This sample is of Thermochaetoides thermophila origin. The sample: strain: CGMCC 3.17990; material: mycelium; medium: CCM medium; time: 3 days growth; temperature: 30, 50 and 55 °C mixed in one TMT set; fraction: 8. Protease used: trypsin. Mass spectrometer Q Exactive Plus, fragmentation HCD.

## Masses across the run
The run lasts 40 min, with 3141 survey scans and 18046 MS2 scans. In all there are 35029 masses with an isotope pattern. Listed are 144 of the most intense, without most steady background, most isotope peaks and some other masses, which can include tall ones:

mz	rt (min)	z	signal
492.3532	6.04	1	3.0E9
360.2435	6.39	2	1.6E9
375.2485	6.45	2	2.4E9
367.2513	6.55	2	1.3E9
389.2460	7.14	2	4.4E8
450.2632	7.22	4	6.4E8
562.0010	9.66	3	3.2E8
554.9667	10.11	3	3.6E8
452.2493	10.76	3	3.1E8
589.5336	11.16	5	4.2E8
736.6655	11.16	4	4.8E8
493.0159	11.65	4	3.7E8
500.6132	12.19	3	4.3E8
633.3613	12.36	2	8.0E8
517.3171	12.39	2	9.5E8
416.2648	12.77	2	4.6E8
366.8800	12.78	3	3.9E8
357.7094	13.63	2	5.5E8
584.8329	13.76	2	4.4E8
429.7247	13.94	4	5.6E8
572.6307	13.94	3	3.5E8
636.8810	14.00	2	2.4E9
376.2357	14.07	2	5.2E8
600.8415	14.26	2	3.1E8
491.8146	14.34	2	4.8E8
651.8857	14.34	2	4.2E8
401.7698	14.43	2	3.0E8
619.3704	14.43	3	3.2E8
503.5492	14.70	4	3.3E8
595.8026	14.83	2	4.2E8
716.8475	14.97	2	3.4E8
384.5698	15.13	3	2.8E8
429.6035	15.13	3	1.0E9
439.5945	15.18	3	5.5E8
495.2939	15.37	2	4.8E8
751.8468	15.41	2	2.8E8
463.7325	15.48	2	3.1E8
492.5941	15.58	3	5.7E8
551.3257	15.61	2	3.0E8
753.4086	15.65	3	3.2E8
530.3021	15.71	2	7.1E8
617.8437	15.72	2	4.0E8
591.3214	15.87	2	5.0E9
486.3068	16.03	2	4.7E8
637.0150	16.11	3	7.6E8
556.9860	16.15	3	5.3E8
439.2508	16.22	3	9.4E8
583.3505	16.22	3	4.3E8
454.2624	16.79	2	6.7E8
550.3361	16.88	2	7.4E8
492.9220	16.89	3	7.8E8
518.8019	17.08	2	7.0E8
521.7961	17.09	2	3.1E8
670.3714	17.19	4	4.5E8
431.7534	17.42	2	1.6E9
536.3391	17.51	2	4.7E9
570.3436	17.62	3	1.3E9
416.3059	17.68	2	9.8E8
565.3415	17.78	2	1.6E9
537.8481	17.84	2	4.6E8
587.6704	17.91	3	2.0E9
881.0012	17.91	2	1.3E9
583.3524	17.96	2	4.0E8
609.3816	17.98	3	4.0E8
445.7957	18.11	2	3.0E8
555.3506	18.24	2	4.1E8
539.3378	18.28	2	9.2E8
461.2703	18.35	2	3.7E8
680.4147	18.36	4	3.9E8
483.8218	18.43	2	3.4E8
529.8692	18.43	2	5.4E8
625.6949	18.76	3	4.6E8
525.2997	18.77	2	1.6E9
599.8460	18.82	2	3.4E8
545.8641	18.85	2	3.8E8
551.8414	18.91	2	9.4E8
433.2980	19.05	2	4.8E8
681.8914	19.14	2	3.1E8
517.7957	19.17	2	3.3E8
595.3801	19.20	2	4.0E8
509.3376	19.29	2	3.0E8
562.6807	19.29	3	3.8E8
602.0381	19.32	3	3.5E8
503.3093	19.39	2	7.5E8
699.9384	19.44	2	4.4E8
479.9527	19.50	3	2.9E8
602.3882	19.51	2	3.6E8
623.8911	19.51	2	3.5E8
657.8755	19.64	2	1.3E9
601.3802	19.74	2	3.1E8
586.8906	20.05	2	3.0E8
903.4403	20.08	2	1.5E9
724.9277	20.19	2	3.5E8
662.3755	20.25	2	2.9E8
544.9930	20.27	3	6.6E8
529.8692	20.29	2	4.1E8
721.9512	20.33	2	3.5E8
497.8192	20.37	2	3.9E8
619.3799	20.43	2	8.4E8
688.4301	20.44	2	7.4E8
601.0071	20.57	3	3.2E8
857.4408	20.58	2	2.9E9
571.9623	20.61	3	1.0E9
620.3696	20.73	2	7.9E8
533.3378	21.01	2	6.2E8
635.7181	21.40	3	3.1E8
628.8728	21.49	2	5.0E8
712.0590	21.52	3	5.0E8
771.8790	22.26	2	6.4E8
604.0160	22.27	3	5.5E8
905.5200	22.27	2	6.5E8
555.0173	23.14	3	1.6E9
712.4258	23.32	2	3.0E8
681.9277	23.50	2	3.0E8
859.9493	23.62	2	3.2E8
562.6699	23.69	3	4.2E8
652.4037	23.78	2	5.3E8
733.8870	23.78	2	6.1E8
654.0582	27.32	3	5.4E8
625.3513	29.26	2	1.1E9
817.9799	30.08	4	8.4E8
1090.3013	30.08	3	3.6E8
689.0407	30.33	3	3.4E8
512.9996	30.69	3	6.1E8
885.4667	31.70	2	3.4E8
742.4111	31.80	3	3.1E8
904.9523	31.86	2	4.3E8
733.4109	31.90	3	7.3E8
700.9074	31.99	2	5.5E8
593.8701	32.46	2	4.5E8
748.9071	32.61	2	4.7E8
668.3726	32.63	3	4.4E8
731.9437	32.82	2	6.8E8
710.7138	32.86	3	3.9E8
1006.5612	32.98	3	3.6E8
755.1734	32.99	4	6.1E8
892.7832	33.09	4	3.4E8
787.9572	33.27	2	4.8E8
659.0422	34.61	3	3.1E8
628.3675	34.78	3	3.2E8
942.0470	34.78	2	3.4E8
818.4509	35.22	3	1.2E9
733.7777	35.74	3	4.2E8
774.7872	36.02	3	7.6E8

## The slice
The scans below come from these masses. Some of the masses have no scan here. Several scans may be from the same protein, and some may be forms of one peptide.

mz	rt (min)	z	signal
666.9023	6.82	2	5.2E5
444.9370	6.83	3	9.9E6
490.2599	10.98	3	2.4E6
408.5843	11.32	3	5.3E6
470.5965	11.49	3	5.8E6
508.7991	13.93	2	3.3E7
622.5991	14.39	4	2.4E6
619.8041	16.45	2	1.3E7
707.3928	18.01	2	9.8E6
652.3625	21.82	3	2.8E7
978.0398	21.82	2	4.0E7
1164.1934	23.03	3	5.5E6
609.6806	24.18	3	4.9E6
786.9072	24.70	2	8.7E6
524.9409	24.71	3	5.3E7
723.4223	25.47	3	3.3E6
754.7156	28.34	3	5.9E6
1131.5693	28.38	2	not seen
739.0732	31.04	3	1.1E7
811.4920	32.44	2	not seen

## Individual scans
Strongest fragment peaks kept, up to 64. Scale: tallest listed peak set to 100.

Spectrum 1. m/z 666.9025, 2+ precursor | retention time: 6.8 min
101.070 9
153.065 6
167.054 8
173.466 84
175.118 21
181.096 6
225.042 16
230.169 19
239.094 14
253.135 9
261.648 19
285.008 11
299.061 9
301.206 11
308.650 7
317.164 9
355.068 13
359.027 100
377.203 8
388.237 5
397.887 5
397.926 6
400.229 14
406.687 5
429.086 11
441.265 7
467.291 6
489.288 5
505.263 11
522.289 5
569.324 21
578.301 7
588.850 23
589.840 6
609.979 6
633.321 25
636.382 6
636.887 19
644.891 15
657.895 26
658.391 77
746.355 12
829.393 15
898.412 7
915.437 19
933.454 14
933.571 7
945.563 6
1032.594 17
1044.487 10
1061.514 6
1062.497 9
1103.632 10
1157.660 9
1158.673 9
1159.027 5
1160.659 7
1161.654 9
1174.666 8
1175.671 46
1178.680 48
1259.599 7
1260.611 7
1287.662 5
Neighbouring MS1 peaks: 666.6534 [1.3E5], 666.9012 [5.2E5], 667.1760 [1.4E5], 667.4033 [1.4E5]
Identified fragments:
175.118 → y1+
230.169 → cleaved tag
301.206 → b1+
388.237 → b2+
400.229 → y4+
467.291 → b5++
489.288 → b3+
657.895 → parent-H2O++
658.391 → parent-NH3++
933.571 → b5+
945.563 → y7+
1032.594 → y8+
1158.673 → b8+
Top candidate: [+229.1629]-ASTSK[+229.1629]PGAR - high
Protein: MIF4G domain-containing protein (CTHT_0071550, G0SFP0, Chaetomium thermophilum)

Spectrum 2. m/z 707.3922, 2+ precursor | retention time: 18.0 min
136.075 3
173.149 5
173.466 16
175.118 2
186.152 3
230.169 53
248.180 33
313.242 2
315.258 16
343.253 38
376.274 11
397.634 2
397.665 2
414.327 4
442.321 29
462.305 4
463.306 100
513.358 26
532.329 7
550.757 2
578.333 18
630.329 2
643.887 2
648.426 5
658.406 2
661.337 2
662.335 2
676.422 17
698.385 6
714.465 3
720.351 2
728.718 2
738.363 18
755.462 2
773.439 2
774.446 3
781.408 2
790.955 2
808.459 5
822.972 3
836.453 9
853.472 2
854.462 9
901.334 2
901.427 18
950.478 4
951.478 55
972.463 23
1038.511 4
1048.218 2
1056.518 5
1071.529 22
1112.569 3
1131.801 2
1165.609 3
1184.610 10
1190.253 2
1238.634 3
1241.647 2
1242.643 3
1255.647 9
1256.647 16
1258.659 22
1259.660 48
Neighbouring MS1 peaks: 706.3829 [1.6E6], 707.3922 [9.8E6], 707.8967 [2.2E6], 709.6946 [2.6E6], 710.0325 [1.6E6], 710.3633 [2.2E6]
Identified fragments:
136.075 → Y immonium
230.169 → cleaved tag
315.258 → a1+
343.253 → b1+
376.274 → y1+
414.327 → a2+
442.321 → b2+
463.306 → y2+
513.358 → b3+
578.333 → y3+
648.426 → a4+
658.406 → b4-H2O+
676.422 → b4+
698.385 → parent-H2O++
720.351 → y4-H2O+
738.363 → y4+
808.459 → a5+
836.453 → b5+
901.427 → y5+
951.478 → b6+
972.463 → y6+
1038.511 → b7+
1071.529 → y7+
Top candidate: [+229.1629]-LVAYC[+57.0215]N[+0.9840]SK[+229.1629] - very high
Protein: Reductase-like protein (CTHT_0035900, G0S725, Chaetomium thermophilum)

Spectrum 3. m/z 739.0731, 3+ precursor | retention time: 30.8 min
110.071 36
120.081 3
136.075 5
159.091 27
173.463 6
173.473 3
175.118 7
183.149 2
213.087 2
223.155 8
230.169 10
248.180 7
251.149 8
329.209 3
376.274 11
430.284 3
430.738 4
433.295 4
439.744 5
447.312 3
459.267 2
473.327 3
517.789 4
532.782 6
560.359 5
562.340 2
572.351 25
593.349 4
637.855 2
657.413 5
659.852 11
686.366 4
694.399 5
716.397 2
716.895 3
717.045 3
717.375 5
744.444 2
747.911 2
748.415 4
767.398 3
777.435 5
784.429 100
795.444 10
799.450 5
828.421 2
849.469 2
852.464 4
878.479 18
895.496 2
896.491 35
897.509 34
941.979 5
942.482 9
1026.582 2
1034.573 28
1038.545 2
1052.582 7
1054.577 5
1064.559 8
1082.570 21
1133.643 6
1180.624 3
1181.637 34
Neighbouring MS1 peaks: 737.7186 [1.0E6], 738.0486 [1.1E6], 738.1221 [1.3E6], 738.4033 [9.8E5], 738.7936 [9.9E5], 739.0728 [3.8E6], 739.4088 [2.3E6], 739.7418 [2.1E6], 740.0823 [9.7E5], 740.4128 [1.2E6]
Identified fragments:
110.071 → H immonium
136.075 → Y immonium
159.091 → W immonium
175.118 → y1+
213.087 → int. PD
223.155 → int. HL-CO
230.169 → cleaved tag
251.149 → int. HL
430.284 → b2+
459.267 → y4+
517.789 → y9++
572.351 → y5+
593.349 → b3+
659.852 → b9++
694.399 → b4+
716.397 → b10++
716.895 → b10++ 13C
767.398 → y7-NH3+
777.435 → b5-H2O+
784.429 → y7+
795.444 → b5+
878.479 → b6-H2O+
896.491 → b6+
897.509 → y8+
1034.573 → y9+
1054.577 → a7+
1064.559 → b7-H2O+
1082.570 → b7+
1133.643 → y10+
1181.637 → b8+
Top candidate: [+229.1629]-LSYTTTWVHLPDIANVR - very high
Protein: GST N-terminal domain-containing protein (CTHT_0068990, G0SH75, Chaetomium thermophilum)

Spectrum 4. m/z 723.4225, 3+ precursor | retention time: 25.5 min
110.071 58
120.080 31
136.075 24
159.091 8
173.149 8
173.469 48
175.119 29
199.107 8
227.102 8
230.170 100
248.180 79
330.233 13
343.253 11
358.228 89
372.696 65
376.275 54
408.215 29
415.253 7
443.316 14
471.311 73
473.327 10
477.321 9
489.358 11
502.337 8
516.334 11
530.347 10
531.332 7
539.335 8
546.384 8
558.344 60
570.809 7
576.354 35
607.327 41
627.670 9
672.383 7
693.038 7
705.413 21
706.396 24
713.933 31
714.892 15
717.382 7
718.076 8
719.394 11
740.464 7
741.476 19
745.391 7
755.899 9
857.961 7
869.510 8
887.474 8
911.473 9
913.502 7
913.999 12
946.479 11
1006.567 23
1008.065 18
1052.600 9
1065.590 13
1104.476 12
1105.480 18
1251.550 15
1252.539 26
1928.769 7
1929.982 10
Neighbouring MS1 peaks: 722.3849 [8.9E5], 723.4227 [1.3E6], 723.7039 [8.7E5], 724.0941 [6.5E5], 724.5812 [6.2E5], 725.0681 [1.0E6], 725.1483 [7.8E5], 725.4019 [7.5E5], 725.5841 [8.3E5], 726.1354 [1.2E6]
Identified fragments: -
Top candidate: none found

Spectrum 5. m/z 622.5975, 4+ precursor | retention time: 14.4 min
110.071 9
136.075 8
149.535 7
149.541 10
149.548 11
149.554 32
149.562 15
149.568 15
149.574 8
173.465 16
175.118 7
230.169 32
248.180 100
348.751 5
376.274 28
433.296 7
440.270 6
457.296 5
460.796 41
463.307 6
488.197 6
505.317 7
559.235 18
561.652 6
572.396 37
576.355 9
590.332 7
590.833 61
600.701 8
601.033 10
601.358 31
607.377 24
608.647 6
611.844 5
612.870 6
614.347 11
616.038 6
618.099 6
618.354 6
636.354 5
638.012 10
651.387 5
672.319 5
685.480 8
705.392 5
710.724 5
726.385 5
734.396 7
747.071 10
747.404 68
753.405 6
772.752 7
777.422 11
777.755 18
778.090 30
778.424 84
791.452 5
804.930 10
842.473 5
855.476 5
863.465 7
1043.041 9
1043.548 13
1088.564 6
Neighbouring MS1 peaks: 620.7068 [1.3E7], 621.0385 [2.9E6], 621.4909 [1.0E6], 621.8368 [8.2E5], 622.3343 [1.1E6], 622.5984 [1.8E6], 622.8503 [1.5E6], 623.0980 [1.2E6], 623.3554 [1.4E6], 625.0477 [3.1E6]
Identified fragments: -
Top candidate: unknown

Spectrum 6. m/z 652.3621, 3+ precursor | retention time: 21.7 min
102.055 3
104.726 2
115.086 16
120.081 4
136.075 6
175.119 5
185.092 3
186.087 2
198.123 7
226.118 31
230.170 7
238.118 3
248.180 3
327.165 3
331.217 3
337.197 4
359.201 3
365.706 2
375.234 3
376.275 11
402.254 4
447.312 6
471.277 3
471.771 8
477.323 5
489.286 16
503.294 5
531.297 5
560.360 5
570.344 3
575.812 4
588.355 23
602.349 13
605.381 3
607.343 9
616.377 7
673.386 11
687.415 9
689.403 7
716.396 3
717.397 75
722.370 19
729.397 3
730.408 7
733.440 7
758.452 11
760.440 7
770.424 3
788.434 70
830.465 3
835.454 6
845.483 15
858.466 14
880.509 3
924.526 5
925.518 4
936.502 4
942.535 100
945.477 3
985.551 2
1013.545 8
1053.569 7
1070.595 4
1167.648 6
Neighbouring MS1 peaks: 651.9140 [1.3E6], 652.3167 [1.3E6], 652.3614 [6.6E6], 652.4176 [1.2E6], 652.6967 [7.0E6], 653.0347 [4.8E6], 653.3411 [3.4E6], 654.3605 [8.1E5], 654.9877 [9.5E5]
Identified fragments:
102.055 → E immonium
175.119 → y1+
185.092 → int. PS
198.123 → int. PQ-CO
226.118 → int. PQ
230.170 → cleaved tag
327.165 → int. PSAA
331.217 → b1+
375.234 → y3+
402.254 → b2+
471.277 → b3-H2O+
471.771 → y9++
489.286 → b3+
503.294 → y4+
560.360 → a4+
570.344 → b4-H2O+
575.812 → y11-NH3++
588.355 → b4+
616.377 → y5+
687.415 → y6+
689.403 → a5+
717.397 → b5+
758.452 → y7+
760.440 → a6+
770.424 → b6-H2O+
788.434 → b6+
845.483 → y8+
924.526 → y9-H2O+
925.518 → y9-NH3+
942.535 → y9+
985.551 → a8+
1013.545 → b8+
1053.569 → y10-NH3+
1070.595 → y10+
1167.648 → y11+
Top candidate: [+229.1629]-TASVEAPQPSAALQSLR - very high
Protein: MIF4G domain-containing protein (CTHT_0071550, G0SFP0, Chaetomium thermophilum)

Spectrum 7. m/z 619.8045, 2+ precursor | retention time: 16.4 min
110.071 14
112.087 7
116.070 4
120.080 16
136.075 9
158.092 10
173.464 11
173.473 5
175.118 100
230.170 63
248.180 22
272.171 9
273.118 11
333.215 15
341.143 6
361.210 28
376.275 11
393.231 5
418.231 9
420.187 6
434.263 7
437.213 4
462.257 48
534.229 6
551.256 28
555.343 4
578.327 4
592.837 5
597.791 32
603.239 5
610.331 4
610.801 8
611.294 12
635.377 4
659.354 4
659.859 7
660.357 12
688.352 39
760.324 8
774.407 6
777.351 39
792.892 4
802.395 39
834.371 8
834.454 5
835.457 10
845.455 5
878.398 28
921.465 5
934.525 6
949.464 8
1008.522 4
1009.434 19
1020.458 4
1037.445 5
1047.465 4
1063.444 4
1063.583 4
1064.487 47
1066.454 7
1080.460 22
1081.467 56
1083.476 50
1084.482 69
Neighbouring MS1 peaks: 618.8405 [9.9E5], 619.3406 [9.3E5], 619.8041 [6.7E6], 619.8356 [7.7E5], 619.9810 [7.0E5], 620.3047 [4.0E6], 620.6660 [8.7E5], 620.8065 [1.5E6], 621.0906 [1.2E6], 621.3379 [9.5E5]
Identified fragments:
112.087 → R-NH3 immonium
120.080 → F immonium
158.092 → y1-NH3+
175.118 → y1+
230.170 → cleaved tag
273.118 → y2-NH3+
333.215 → a1+
341.143 → int. PEN
361.210 → b1+
420.187 → y3-NH3+
434.263 → a2+
437.213 → y3+
462.257 → b2+
534.229 → y4-NH3+
551.256 → y4+
603.239 → int. PENFD
610.801 → parent-H2O++
611.294 → parent-NH3++
660.357 → a4+
688.352 → b4+
760.324 → y6-NH3+
777.351 → y6+
802.395 → b5+
878.398 → y7+
921.465 → a6+
949.464 → b6+
1047.465 → b7-NH3+
1064.487 → b7+
Top candidate: [+229.1629]-MTPENFDR - very high
Protein: MIF4G domain-containing protein (CTHT_0071550, G0SFP0, Chaetomium thermophilum)

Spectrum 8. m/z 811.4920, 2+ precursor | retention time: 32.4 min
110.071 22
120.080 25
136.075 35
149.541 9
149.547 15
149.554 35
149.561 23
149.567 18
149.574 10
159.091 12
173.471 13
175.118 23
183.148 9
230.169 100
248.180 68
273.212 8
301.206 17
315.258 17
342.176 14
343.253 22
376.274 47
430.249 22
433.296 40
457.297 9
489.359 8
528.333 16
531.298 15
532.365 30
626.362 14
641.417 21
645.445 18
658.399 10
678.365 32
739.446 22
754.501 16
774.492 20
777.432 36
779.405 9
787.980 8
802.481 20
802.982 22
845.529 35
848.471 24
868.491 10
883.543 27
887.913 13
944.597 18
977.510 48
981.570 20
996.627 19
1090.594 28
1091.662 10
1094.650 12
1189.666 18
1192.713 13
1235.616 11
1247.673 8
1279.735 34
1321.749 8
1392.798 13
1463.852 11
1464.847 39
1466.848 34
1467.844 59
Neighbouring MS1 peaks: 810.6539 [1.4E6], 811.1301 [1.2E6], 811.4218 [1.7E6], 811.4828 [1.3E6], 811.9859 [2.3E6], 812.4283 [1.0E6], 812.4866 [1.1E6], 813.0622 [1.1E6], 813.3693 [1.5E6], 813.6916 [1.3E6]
Identified fragments:
175.118 → y1+
230.169 → cleaved tag
315.258 → a1+
342.176 → y3-NH3+
343.253 → b1+
457.297 → b2+
528.333 → b3+
626.362 → y6+
641.417 → b4+
739.446 → y7+
754.501 → b5+
802.982 → parent-NH3++
868.491 → y8+
883.543 → b6+
981.570 → y9+
996.627 → b7+
1094.650 → y10+
1279.735 → y12+
Top candidate: [+229.1629]-INAIIELPGLPSR - very high
Protein: MIF4G domain-containing protein (CTHT_0071550, G0SFP0, Chaetomium thermophilum)

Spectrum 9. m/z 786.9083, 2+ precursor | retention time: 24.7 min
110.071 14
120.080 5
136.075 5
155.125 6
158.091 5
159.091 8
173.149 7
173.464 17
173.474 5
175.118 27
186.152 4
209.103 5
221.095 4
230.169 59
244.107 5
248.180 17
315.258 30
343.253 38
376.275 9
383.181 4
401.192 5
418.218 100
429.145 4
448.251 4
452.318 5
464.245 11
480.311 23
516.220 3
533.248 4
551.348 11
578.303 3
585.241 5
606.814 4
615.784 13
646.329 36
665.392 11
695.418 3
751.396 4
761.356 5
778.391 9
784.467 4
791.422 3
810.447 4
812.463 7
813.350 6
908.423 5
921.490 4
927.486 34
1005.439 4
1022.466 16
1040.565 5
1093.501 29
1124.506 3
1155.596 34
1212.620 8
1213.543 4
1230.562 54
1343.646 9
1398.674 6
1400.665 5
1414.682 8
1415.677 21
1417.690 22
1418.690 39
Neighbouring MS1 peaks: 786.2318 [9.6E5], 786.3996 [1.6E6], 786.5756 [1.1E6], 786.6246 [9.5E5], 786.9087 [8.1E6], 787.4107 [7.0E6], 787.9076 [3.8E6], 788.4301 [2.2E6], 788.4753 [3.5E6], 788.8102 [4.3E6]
Identified fragments:
110.071 → H immonium
120.080 → F immonium
158.091 → y1-NH3+
159.091 → W immonium
175.118 → y1+
209.103 → int. HA
230.169 → cleaved tag
244.107 → int. GW
315.258 → a1+
343.253 → b1+
401.192 → y3-NH3+
418.218 → y3+
452.318 → a2+
464.245 → b6++
480.311 → b2+
516.220 → y4-NH3+
533.248 → y4+
551.348 → b3+
578.303 → b8++
606.814 → b9++
615.784 → y10++
646.329 → y5+
665.392 → b4+
761.356 → y6+
778.391 → parent-NH3++
784.467 → a5+
812.463 → b5+
908.423 → y7+
927.486 → b6+
1005.439 → y8-NH3+
1022.466 → y8+
1040.565 → b7+
1093.501 → y9+
1155.596 → b8+
1212.620 → b9+
1213.543 → y10-NH3+
1230.562 → y10+
Top candidate: [+229.1629]-IHANFDLDGWR - very high
Protein: Reductase-like protein (CTHT_0035900, G0S725, Chaetomium thermophilum)

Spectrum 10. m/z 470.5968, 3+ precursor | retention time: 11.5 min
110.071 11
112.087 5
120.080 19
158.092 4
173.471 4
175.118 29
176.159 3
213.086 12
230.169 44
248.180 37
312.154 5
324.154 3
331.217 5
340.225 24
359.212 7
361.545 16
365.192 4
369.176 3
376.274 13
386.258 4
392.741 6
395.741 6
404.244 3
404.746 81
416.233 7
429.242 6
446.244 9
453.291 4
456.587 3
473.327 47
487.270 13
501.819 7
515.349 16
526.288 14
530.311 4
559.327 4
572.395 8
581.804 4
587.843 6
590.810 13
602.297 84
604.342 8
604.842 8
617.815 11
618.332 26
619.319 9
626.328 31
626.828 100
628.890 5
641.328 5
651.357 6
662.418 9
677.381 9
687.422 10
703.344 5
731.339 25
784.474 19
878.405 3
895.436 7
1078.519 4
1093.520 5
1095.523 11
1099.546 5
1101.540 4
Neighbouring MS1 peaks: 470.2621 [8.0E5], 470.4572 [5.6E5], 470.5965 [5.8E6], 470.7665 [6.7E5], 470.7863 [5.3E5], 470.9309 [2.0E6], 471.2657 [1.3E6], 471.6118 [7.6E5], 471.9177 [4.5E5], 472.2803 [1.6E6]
Identified fragments:
112.087 → R-NH3 immonium
120.080 → F immonium
158.092 → y1-NH3+
175.118 → y1+
230.169 → cleaved tag
331.217 → a1+
340.225 → y3++
359.212 → b1+
395.741 → y4-H2O++
404.746 → y4++
416.233 → b2+
487.270 → b3+
515.349 → y2-NH3+
526.288 → y7++
602.297 → b4+
618.332 → b7++
662.418 → y3-NH3+
703.344 → a5+
731.339 → b5+
878.405 → b6+
Top candidate: [+229.1629]-EGADEFK[+229.1629]R - very high
Protein: Sulfite reductase [NADPH] flavoprotein component-like protein (CTHT_0043350, G0S8T8, Chaetomium thermophilum)

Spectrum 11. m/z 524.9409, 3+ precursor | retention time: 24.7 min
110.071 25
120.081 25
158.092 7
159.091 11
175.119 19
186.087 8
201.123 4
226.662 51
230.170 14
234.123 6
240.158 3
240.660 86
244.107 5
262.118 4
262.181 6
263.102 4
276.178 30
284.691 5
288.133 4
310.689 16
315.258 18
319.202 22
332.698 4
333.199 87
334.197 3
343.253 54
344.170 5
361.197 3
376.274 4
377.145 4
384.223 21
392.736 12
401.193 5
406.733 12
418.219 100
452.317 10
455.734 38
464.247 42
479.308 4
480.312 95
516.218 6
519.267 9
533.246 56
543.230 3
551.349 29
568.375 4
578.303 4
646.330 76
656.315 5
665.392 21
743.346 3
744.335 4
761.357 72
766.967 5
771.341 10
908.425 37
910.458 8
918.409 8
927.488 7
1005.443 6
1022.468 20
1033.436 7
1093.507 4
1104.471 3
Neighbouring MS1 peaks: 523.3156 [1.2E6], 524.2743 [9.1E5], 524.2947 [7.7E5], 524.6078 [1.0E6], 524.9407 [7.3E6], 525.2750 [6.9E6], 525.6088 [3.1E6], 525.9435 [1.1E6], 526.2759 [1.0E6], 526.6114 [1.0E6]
Same neutral mass as scan 9, in a different charge state and at about the same time. Shared peaks include scan 9's y1+, y3+, y4+, y5+, y6+, y7+, y8+ and y9+.
Identified fragments:
110.071 → H immonium
120.081 → F immonium
158.092 → y1-NH3+
159.091 → W immonium
175.119 → y1+
186.087 → int. AN
230.170 → cleaved tag
234.123 → int. NF-CO
240.660 → b2++
244.107 → int. GW
262.118 → int. NF
263.102 → int. FD
276.178 → b3++
315.258 → a1+
333.199 → b4++
343.253 → b1+
344.170 → y2-NH3+
361.197 → y2+
377.145 → int. NFD
401.193 → y3-NH3+
406.733 → b5++
418.219 → y3+
452.317 → a2+
455.734 → b6-NH3++
464.247 → b6++
480.312 → b2+
516.218 → y4-NH3+
519.267 → parent-NH3+++
533.246 → y4+
551.349 → b3+
578.303 → b8++
646.330 → y5+
665.392 → b4+
743.346 → y6-H2O+
744.335 → y6-NH3+
761.357 → y6+
908.425 → y7+
910.458 → b6-NH3+
927.488 → b6+
1005.443 → y8-NH3+
1022.468 → y8+
1093.507 → y9+
Top candidate: [+229.1629]-IHANFDLDGWR - very high
Protein: Reductase-like protein (CTHT_0035900, G0S725, Chaetomium thermophilum)

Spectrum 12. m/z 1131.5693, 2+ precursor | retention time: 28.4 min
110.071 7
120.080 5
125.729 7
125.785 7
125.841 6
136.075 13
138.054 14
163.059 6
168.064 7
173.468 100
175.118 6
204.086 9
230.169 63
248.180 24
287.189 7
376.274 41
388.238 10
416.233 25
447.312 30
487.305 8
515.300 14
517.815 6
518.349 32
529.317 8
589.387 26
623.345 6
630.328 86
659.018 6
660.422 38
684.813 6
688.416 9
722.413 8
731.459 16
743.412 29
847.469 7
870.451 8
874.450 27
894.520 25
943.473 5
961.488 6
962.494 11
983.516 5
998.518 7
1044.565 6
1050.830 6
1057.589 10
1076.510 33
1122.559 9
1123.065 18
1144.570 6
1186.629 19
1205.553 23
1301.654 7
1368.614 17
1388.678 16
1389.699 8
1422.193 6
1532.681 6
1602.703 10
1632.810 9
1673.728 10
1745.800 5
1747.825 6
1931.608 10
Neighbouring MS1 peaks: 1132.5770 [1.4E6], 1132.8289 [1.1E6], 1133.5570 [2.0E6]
Identified fragments:
136.075 → Y immonium
230.169 → cleaved tag
287.189 → b1+
376.274 → y1+
388.238 → a2+
416.233 → b2+
447.312 → y2+
487.305 → a3+
515.300 → b3+
518.349 → y3+
589.387 → y4+
630.328 → b4+
660.422 → y5+
731.459 → y6+
743.412 → b5+
874.450 → b6+
894.520 → y7+
943.473 → b7-H2O+
961.488 → b7+
1057.589 → y8+
1076.510 → b8+
1122.559 → parent-H2O++
1123.065 → parent-NH3++
1186.629 → y9+
1205.553 → b9+
1301.654 → y10+
1368.614 → b10+
1388.678 → y11+
1602.703 → b12+
1632.810 → y13+
1747.825 → y14+
Top candidate: [+229.1629]-GEVDLMSDEYYAAAAAK[+229.1629] - very high
Protein: MIF4G domain-containing protein (CTHT_0071550, G0SFP0, Chaetomium thermophilum)

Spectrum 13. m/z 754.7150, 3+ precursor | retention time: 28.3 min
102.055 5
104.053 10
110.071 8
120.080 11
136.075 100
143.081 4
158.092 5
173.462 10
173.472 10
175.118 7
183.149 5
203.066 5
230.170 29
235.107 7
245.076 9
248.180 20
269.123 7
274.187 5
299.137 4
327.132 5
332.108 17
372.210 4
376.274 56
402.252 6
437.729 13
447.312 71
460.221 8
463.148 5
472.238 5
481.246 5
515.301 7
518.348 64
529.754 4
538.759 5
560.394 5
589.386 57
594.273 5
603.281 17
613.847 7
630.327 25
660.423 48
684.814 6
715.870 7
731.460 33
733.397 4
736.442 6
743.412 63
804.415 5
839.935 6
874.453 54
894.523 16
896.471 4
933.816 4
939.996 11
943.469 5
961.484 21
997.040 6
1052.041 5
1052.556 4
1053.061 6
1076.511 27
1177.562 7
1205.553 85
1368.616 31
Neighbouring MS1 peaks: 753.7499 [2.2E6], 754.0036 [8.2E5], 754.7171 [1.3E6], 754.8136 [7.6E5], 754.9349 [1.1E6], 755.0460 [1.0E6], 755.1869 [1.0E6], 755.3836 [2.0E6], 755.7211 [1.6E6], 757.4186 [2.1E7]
Same neutral mass as scan 12, in a different charge state and at about the same time. The peaks in common include scan 12's b10+, y1+, y2+, y3+, y4+, y5+, y6+ and y7+.
Identified fragments:
102.055 → E immonium
104.053 → M immonium
136.075 → Y immonium
143.081 → int. AA
203.066 → int. SD
230.170 → cleaved tag
235.107 → int. YA
245.076 → int. DE
299.137 → int. YY-CO
327.132 → int. YY
332.108 → int. SDE
376.274 → y1+
447.312 → y2+
463.148 → int. MSDE
515.301 → b3+
518.348 → y3+
589.386 → y4+
630.327 → b4+
660.423 → y5+
731.460 → y6+
743.412 → b5+
874.453 → b6+
894.523 → y7+
943.469 → b7-H2O+
961.484 → b7+
1076.511 → b8+
1177.562 → a9+
1205.553 → b9+
1368.616 → b10+
Top candidate: [+229.1629]-GEVDLMSDEYYAAAAAK[+229.1629] - very high
Protein: MIF4G domain-containing protein (CTHT_0071550, G0SFP0, Chaetomium thermophilum)

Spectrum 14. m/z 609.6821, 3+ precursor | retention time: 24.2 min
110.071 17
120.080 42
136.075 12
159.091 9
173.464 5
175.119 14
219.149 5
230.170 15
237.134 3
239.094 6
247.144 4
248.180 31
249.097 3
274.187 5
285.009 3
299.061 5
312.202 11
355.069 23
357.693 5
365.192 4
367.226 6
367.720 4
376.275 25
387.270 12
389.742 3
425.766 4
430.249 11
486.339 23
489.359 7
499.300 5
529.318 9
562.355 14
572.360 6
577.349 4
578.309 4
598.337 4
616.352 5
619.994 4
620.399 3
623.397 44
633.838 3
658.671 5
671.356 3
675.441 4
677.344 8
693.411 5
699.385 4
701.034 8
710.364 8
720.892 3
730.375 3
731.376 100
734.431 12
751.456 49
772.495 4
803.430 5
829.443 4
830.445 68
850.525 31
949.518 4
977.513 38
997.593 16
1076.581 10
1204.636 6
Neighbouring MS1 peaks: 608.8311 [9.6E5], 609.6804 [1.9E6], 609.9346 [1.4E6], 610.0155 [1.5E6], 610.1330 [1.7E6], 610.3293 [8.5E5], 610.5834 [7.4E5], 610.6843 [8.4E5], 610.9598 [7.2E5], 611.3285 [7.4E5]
Identified fragments:
110.071 → H immonium
120.080 → F immonium
175.119 → y1+
219.149 → int. VF-CO
230.170 → cleaved tag
237.134 → int. HV
247.144 → int. VF
274.187 → y2+
312.202 → y5++
365.192 → int. VQH
367.720 → y6-NH3++
387.270 → y3+
425.766 → y7++
430.249 → b2+
486.339 → y4+
499.300 → y8++
529.318 → b3+
598.337 → b4-H2O+
616.352 → b4+
623.397 → y5+
671.356 → b10++
720.892 → b11++
731.376 → b5+
734.431 → y6-NH3+
751.456 → y6+
830.445 → b6+
850.525 → y7+
949.518 → a7+
977.513 → b7+
997.593 → y8+
1076.581 → b8+
1204.636 → b9+
Top candidate: [+229.1629]-AEVSDVFVQHVIVR - very high
Protein: Small-subunit processome Utp12 domain-containing protein (CTHT_0003430, G0RZL9, Chaetomium thermophilum)

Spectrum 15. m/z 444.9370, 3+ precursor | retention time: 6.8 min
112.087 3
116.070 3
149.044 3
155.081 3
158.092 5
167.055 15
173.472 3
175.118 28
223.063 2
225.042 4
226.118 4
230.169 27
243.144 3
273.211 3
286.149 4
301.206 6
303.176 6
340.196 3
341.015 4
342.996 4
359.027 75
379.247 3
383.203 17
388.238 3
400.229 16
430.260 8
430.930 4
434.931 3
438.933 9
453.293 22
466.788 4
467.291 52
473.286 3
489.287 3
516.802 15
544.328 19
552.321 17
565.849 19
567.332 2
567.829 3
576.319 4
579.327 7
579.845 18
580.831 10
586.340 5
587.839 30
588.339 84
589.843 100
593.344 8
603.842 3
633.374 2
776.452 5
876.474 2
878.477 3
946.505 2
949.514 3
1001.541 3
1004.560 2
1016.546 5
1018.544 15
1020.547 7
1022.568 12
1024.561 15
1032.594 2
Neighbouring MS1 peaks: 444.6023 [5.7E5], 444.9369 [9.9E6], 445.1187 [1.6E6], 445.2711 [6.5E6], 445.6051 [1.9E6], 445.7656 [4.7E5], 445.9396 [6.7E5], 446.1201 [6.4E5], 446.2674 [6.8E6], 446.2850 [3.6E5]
Same neutral mass as scan 1, at another charge and at about the same time. The peaks in common include that scan's b1+, b2+, b3+, b5++, y1+, y4+ and y8+.
Identified fragments:
112.087 → R-NH3 immonium
158.092 → y1-NH3+
175.118 → y1+
226.118 → int. PGA
230.169 → cleaved tag
273.211 → a1+
286.149 → y3-NH3+
301.206 → b1+
303.176 → y3+
379.247 → y5++
383.203 → y4-NH3+
388.238 → b2+
400.229 → y4+
438.933 → parent-H2O+++
467.291 → b5++
473.286 → y7++
489.287 → b3+
516.802 → y8++
544.328 → b7++
576.319 → b4+
579.845 → b8++
633.374 → int. STSK[+229.1629]
1032.594 → y8+
Top candidate: [+229.1629]-ASTSK[+229.1629]PGAR - very high
Protein: MIF4G domain-containing protein (CTHT_0071550, G0SFP0, Chaetomium thermophilum)

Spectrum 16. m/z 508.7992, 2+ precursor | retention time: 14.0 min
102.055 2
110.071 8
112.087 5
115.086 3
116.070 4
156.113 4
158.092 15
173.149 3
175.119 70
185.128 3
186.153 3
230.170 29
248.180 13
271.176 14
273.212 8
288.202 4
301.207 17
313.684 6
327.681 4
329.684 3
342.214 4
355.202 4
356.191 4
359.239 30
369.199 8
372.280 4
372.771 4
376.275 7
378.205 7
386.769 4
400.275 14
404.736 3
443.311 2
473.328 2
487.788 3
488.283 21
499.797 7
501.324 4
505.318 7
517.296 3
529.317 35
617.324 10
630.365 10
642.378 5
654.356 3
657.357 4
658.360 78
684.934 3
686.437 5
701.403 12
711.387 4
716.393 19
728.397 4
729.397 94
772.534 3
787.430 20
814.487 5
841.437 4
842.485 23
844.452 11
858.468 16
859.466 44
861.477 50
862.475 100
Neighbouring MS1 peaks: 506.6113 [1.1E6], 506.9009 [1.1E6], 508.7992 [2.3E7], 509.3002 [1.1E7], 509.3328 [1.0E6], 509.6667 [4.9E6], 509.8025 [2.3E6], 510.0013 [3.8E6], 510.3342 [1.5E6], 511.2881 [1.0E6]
Identified fragments:
102.055 → E immonium
112.087 → R-NH3 immonium
158.092 → y1-NH3+
175.119 → y1+
185.128 → int. AL
230.170 → cleaved tag
271.176 → y2-NH3+
273.212 → a1+
288.202 → y2+
301.207 → b1+
342.214 → y3-NH3+
359.239 → y3+
372.280 → a2+
400.275 → b2+
488.283 → y4+
499.797 → parent-H2O++
501.324 → a3+
529.317 → b3+
617.324 → y5+
630.365 → a4+
658.360 → b4+
701.403 → a5+
711.387 → b5-H2O+
716.393 → y6+
729.397 → b5+
814.487 → a6+
842.485 → b6+
Top candidate: [+229.1629]-AVEEALR - very high
Protein: Reductase-like protein (CTHT_0035900, G0S725, Chaetomium thermophilum)

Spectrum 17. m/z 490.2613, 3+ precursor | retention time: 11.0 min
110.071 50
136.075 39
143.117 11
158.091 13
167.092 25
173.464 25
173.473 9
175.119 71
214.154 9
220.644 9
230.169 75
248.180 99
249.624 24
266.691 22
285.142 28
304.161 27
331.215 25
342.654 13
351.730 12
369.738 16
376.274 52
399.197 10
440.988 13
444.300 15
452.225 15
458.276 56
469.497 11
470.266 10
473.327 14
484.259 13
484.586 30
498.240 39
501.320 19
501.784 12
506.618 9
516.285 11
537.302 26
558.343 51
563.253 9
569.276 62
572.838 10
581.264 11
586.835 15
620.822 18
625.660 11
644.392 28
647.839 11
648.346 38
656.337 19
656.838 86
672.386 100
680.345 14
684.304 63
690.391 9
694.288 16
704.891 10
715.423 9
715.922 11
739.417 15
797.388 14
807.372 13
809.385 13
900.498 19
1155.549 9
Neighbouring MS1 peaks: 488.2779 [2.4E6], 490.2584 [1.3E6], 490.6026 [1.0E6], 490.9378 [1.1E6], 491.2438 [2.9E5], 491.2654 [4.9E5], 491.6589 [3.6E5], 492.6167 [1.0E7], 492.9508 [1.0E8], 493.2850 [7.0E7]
Identified fragments:
110.071 → H immonium
158.091 → y1-NH3+
175.119 → y1+
230.169 → cleaved tag
249.624 → y3++
285.142 → y4++
304.161 → y2+
331.215 → b1+
342.654 → y5++
399.197 → y6++
444.300 → b2+
473.327 → a3+
484.259 → parent-H2O+++
484.586 → parent-NH3+++
498.240 → y3+
501.320 → b3+
558.343 → b4+
569.276 → y4+
644.392 → a5+
672.386 → b5+
684.304 → y5+
797.388 → y6+
900.498 → b7+
Top candidate: [+229.1629]-TIGGNLDAH[+57.0215]ER - high
Protein: MIF4G domain-containing protein (CTHT_0071550, G0SFP0, Chaetomium thermophilum)

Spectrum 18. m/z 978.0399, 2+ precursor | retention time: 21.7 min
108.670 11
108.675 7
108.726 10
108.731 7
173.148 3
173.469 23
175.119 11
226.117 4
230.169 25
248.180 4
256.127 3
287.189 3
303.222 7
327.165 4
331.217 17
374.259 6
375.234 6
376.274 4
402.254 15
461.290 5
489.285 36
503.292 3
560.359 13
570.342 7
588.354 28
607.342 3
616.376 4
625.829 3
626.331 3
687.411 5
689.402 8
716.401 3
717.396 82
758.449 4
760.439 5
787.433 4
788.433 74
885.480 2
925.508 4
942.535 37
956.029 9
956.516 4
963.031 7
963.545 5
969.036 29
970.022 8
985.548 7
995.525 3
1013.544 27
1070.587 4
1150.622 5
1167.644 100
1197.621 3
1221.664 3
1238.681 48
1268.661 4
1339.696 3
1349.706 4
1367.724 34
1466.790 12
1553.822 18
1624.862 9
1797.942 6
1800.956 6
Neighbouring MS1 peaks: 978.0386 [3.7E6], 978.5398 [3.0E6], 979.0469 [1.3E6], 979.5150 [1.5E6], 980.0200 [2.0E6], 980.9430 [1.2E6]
Same neutral mass as scan 6, in a different charge state and at about the same time. Recurring here: that scan's y3+, y4+, y5+, y6+, y7+, y9+, y10+ and y11+.
Identified fragments:
175.119 → y1+
226.117 → int. PQ
230.169 → cleaved tag
256.127 → int. PSA
303.222 → a1+
327.165 → int. PSAA
331.217 → b1+
374.259 → a2+
375.234 → y3+
402.254 → b2+
461.290 → a3+
489.285 → b3+
503.292 → y4+
560.359 → a4+
570.342 → b4-H2O+
588.354 → b4+
616.376 → y5+
687.411 → y6+
689.402 → a5+
717.396 → b5+
758.449 → y7+
760.439 → a6+
788.433 → b6+
885.480 → b7+
925.508 → y9-NH3+
942.535 → y9+
969.036 → parent-H2O++
985.548 → a8+
995.525 → b8-H2O+
1013.544 → b8+
1070.587 → y10+
1150.622 → y11-NH3+
1167.644 → y11+
1197.621 → b10+
1221.664 → y12-NH3+
1238.681 → y12+
1268.661 → b11+
1339.696 → b12+
1349.706 → y13-H2O+
1367.724 → y13+
1466.790 → y14+
1553.822 → y15+
1624.862 → y16+
Top candidate: [+229.1629]-TASVEAPQPSAALQSLR - very high
Protein: MIF4G domain-containing protein (CTHT_0071550, G0SFP0, Chaetomium thermophilum)

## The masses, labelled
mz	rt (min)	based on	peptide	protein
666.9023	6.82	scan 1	[+229.1629]-ASTSK[+229.1629]PGAR	MIF4G domain-containing protein (G0SFP0)
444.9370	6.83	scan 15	[+229.1629]-ASTSK[+229.1629]PGAR	MIF4G domain-containing protein (G0SFP0)
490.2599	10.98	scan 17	[+229.1629]-TIGGNLDAH[+57.0215]ER	MIF4G domain-containing protein (G0SFP0)
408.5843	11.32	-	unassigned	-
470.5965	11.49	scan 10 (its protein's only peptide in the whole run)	[+229.1629]-EGADEFK[+229.1629]R	Sulfite reductase [NADPH] flavoprotein component-like protein (G0S8T8) (rests on one peptide)
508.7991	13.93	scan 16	[+229.1629]-AVEEALR	Reductase-like protein (G0S725)
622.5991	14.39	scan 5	unassigned	-
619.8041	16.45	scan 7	[+229.1629]-MTPENFDR	MIF4G domain-containing protein (G0SFP0)
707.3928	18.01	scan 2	[+229.1629]-LVAYC[+57.0215]N[+0.9840]SK[+229.1629]	Reductase-like protein (G0S725)
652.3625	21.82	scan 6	[+229.1629]-TASVEAPQPSAALQSLR	MIF4G domain-containing protein (G0SFP0)
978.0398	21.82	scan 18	[+229.1629]-TASVEAPQPSAALQSLR	MIF4G domain-containing protein (G0SFP0)
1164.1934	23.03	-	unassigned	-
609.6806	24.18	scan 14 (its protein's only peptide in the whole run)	[+229.1629]-AEVSDVFVQHVIVR	Small-subunit processome Utp12 domain-containing protein (G0RZL9) (rests on one peptide)
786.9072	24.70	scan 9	[+229.1629]-IHANFDLDGWR	Reductase-like protein (G0S725)
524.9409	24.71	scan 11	[+229.1629]-IHANFDLDGWR	Reductase-like protein (G0S725)
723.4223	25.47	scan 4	unassigned	-
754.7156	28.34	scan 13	[+229.1629]-GEVDLMSDEYYAAAAAK[+229.1629]	MIF4G domain-containing protein (G0SFP0)
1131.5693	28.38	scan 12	[+229.1629]-GEVDLMSDEYYAAAAAK[+229.1629]	MIF4G domain-containing protein (G0SFP0)
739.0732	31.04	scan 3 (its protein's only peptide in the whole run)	[+229.1629]-LSYTTTWVHLPDIANVR	GST N-terminal domain-containing protein (G0SH75) (rests on one peptide)
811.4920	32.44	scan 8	[+229.1629]-INAIIELPGLPSR	MIF4G domain-containing protein (G0SFP0)

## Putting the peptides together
- Scans 1, 6, 7, 8, 12, 13, 15, 17 and 18: 6 peptides of MIF4G domain-containing protein (CTHT_0071550, G0SFP0, Chaetomium thermophilum). These scans cover residues 927-935, 947-963, 1203-1210, 1312-1328, 1380-1390 and 1402-1414 of its 1608 residues.
- Scans 2, 9, 11 and 16: 3 peptides of Reductase-like protein (CTHT_0035900, G0S725, Chaetomium thermophilum). These scans cover residues 37-43, 188-195 and 254-264 of its 298 residues.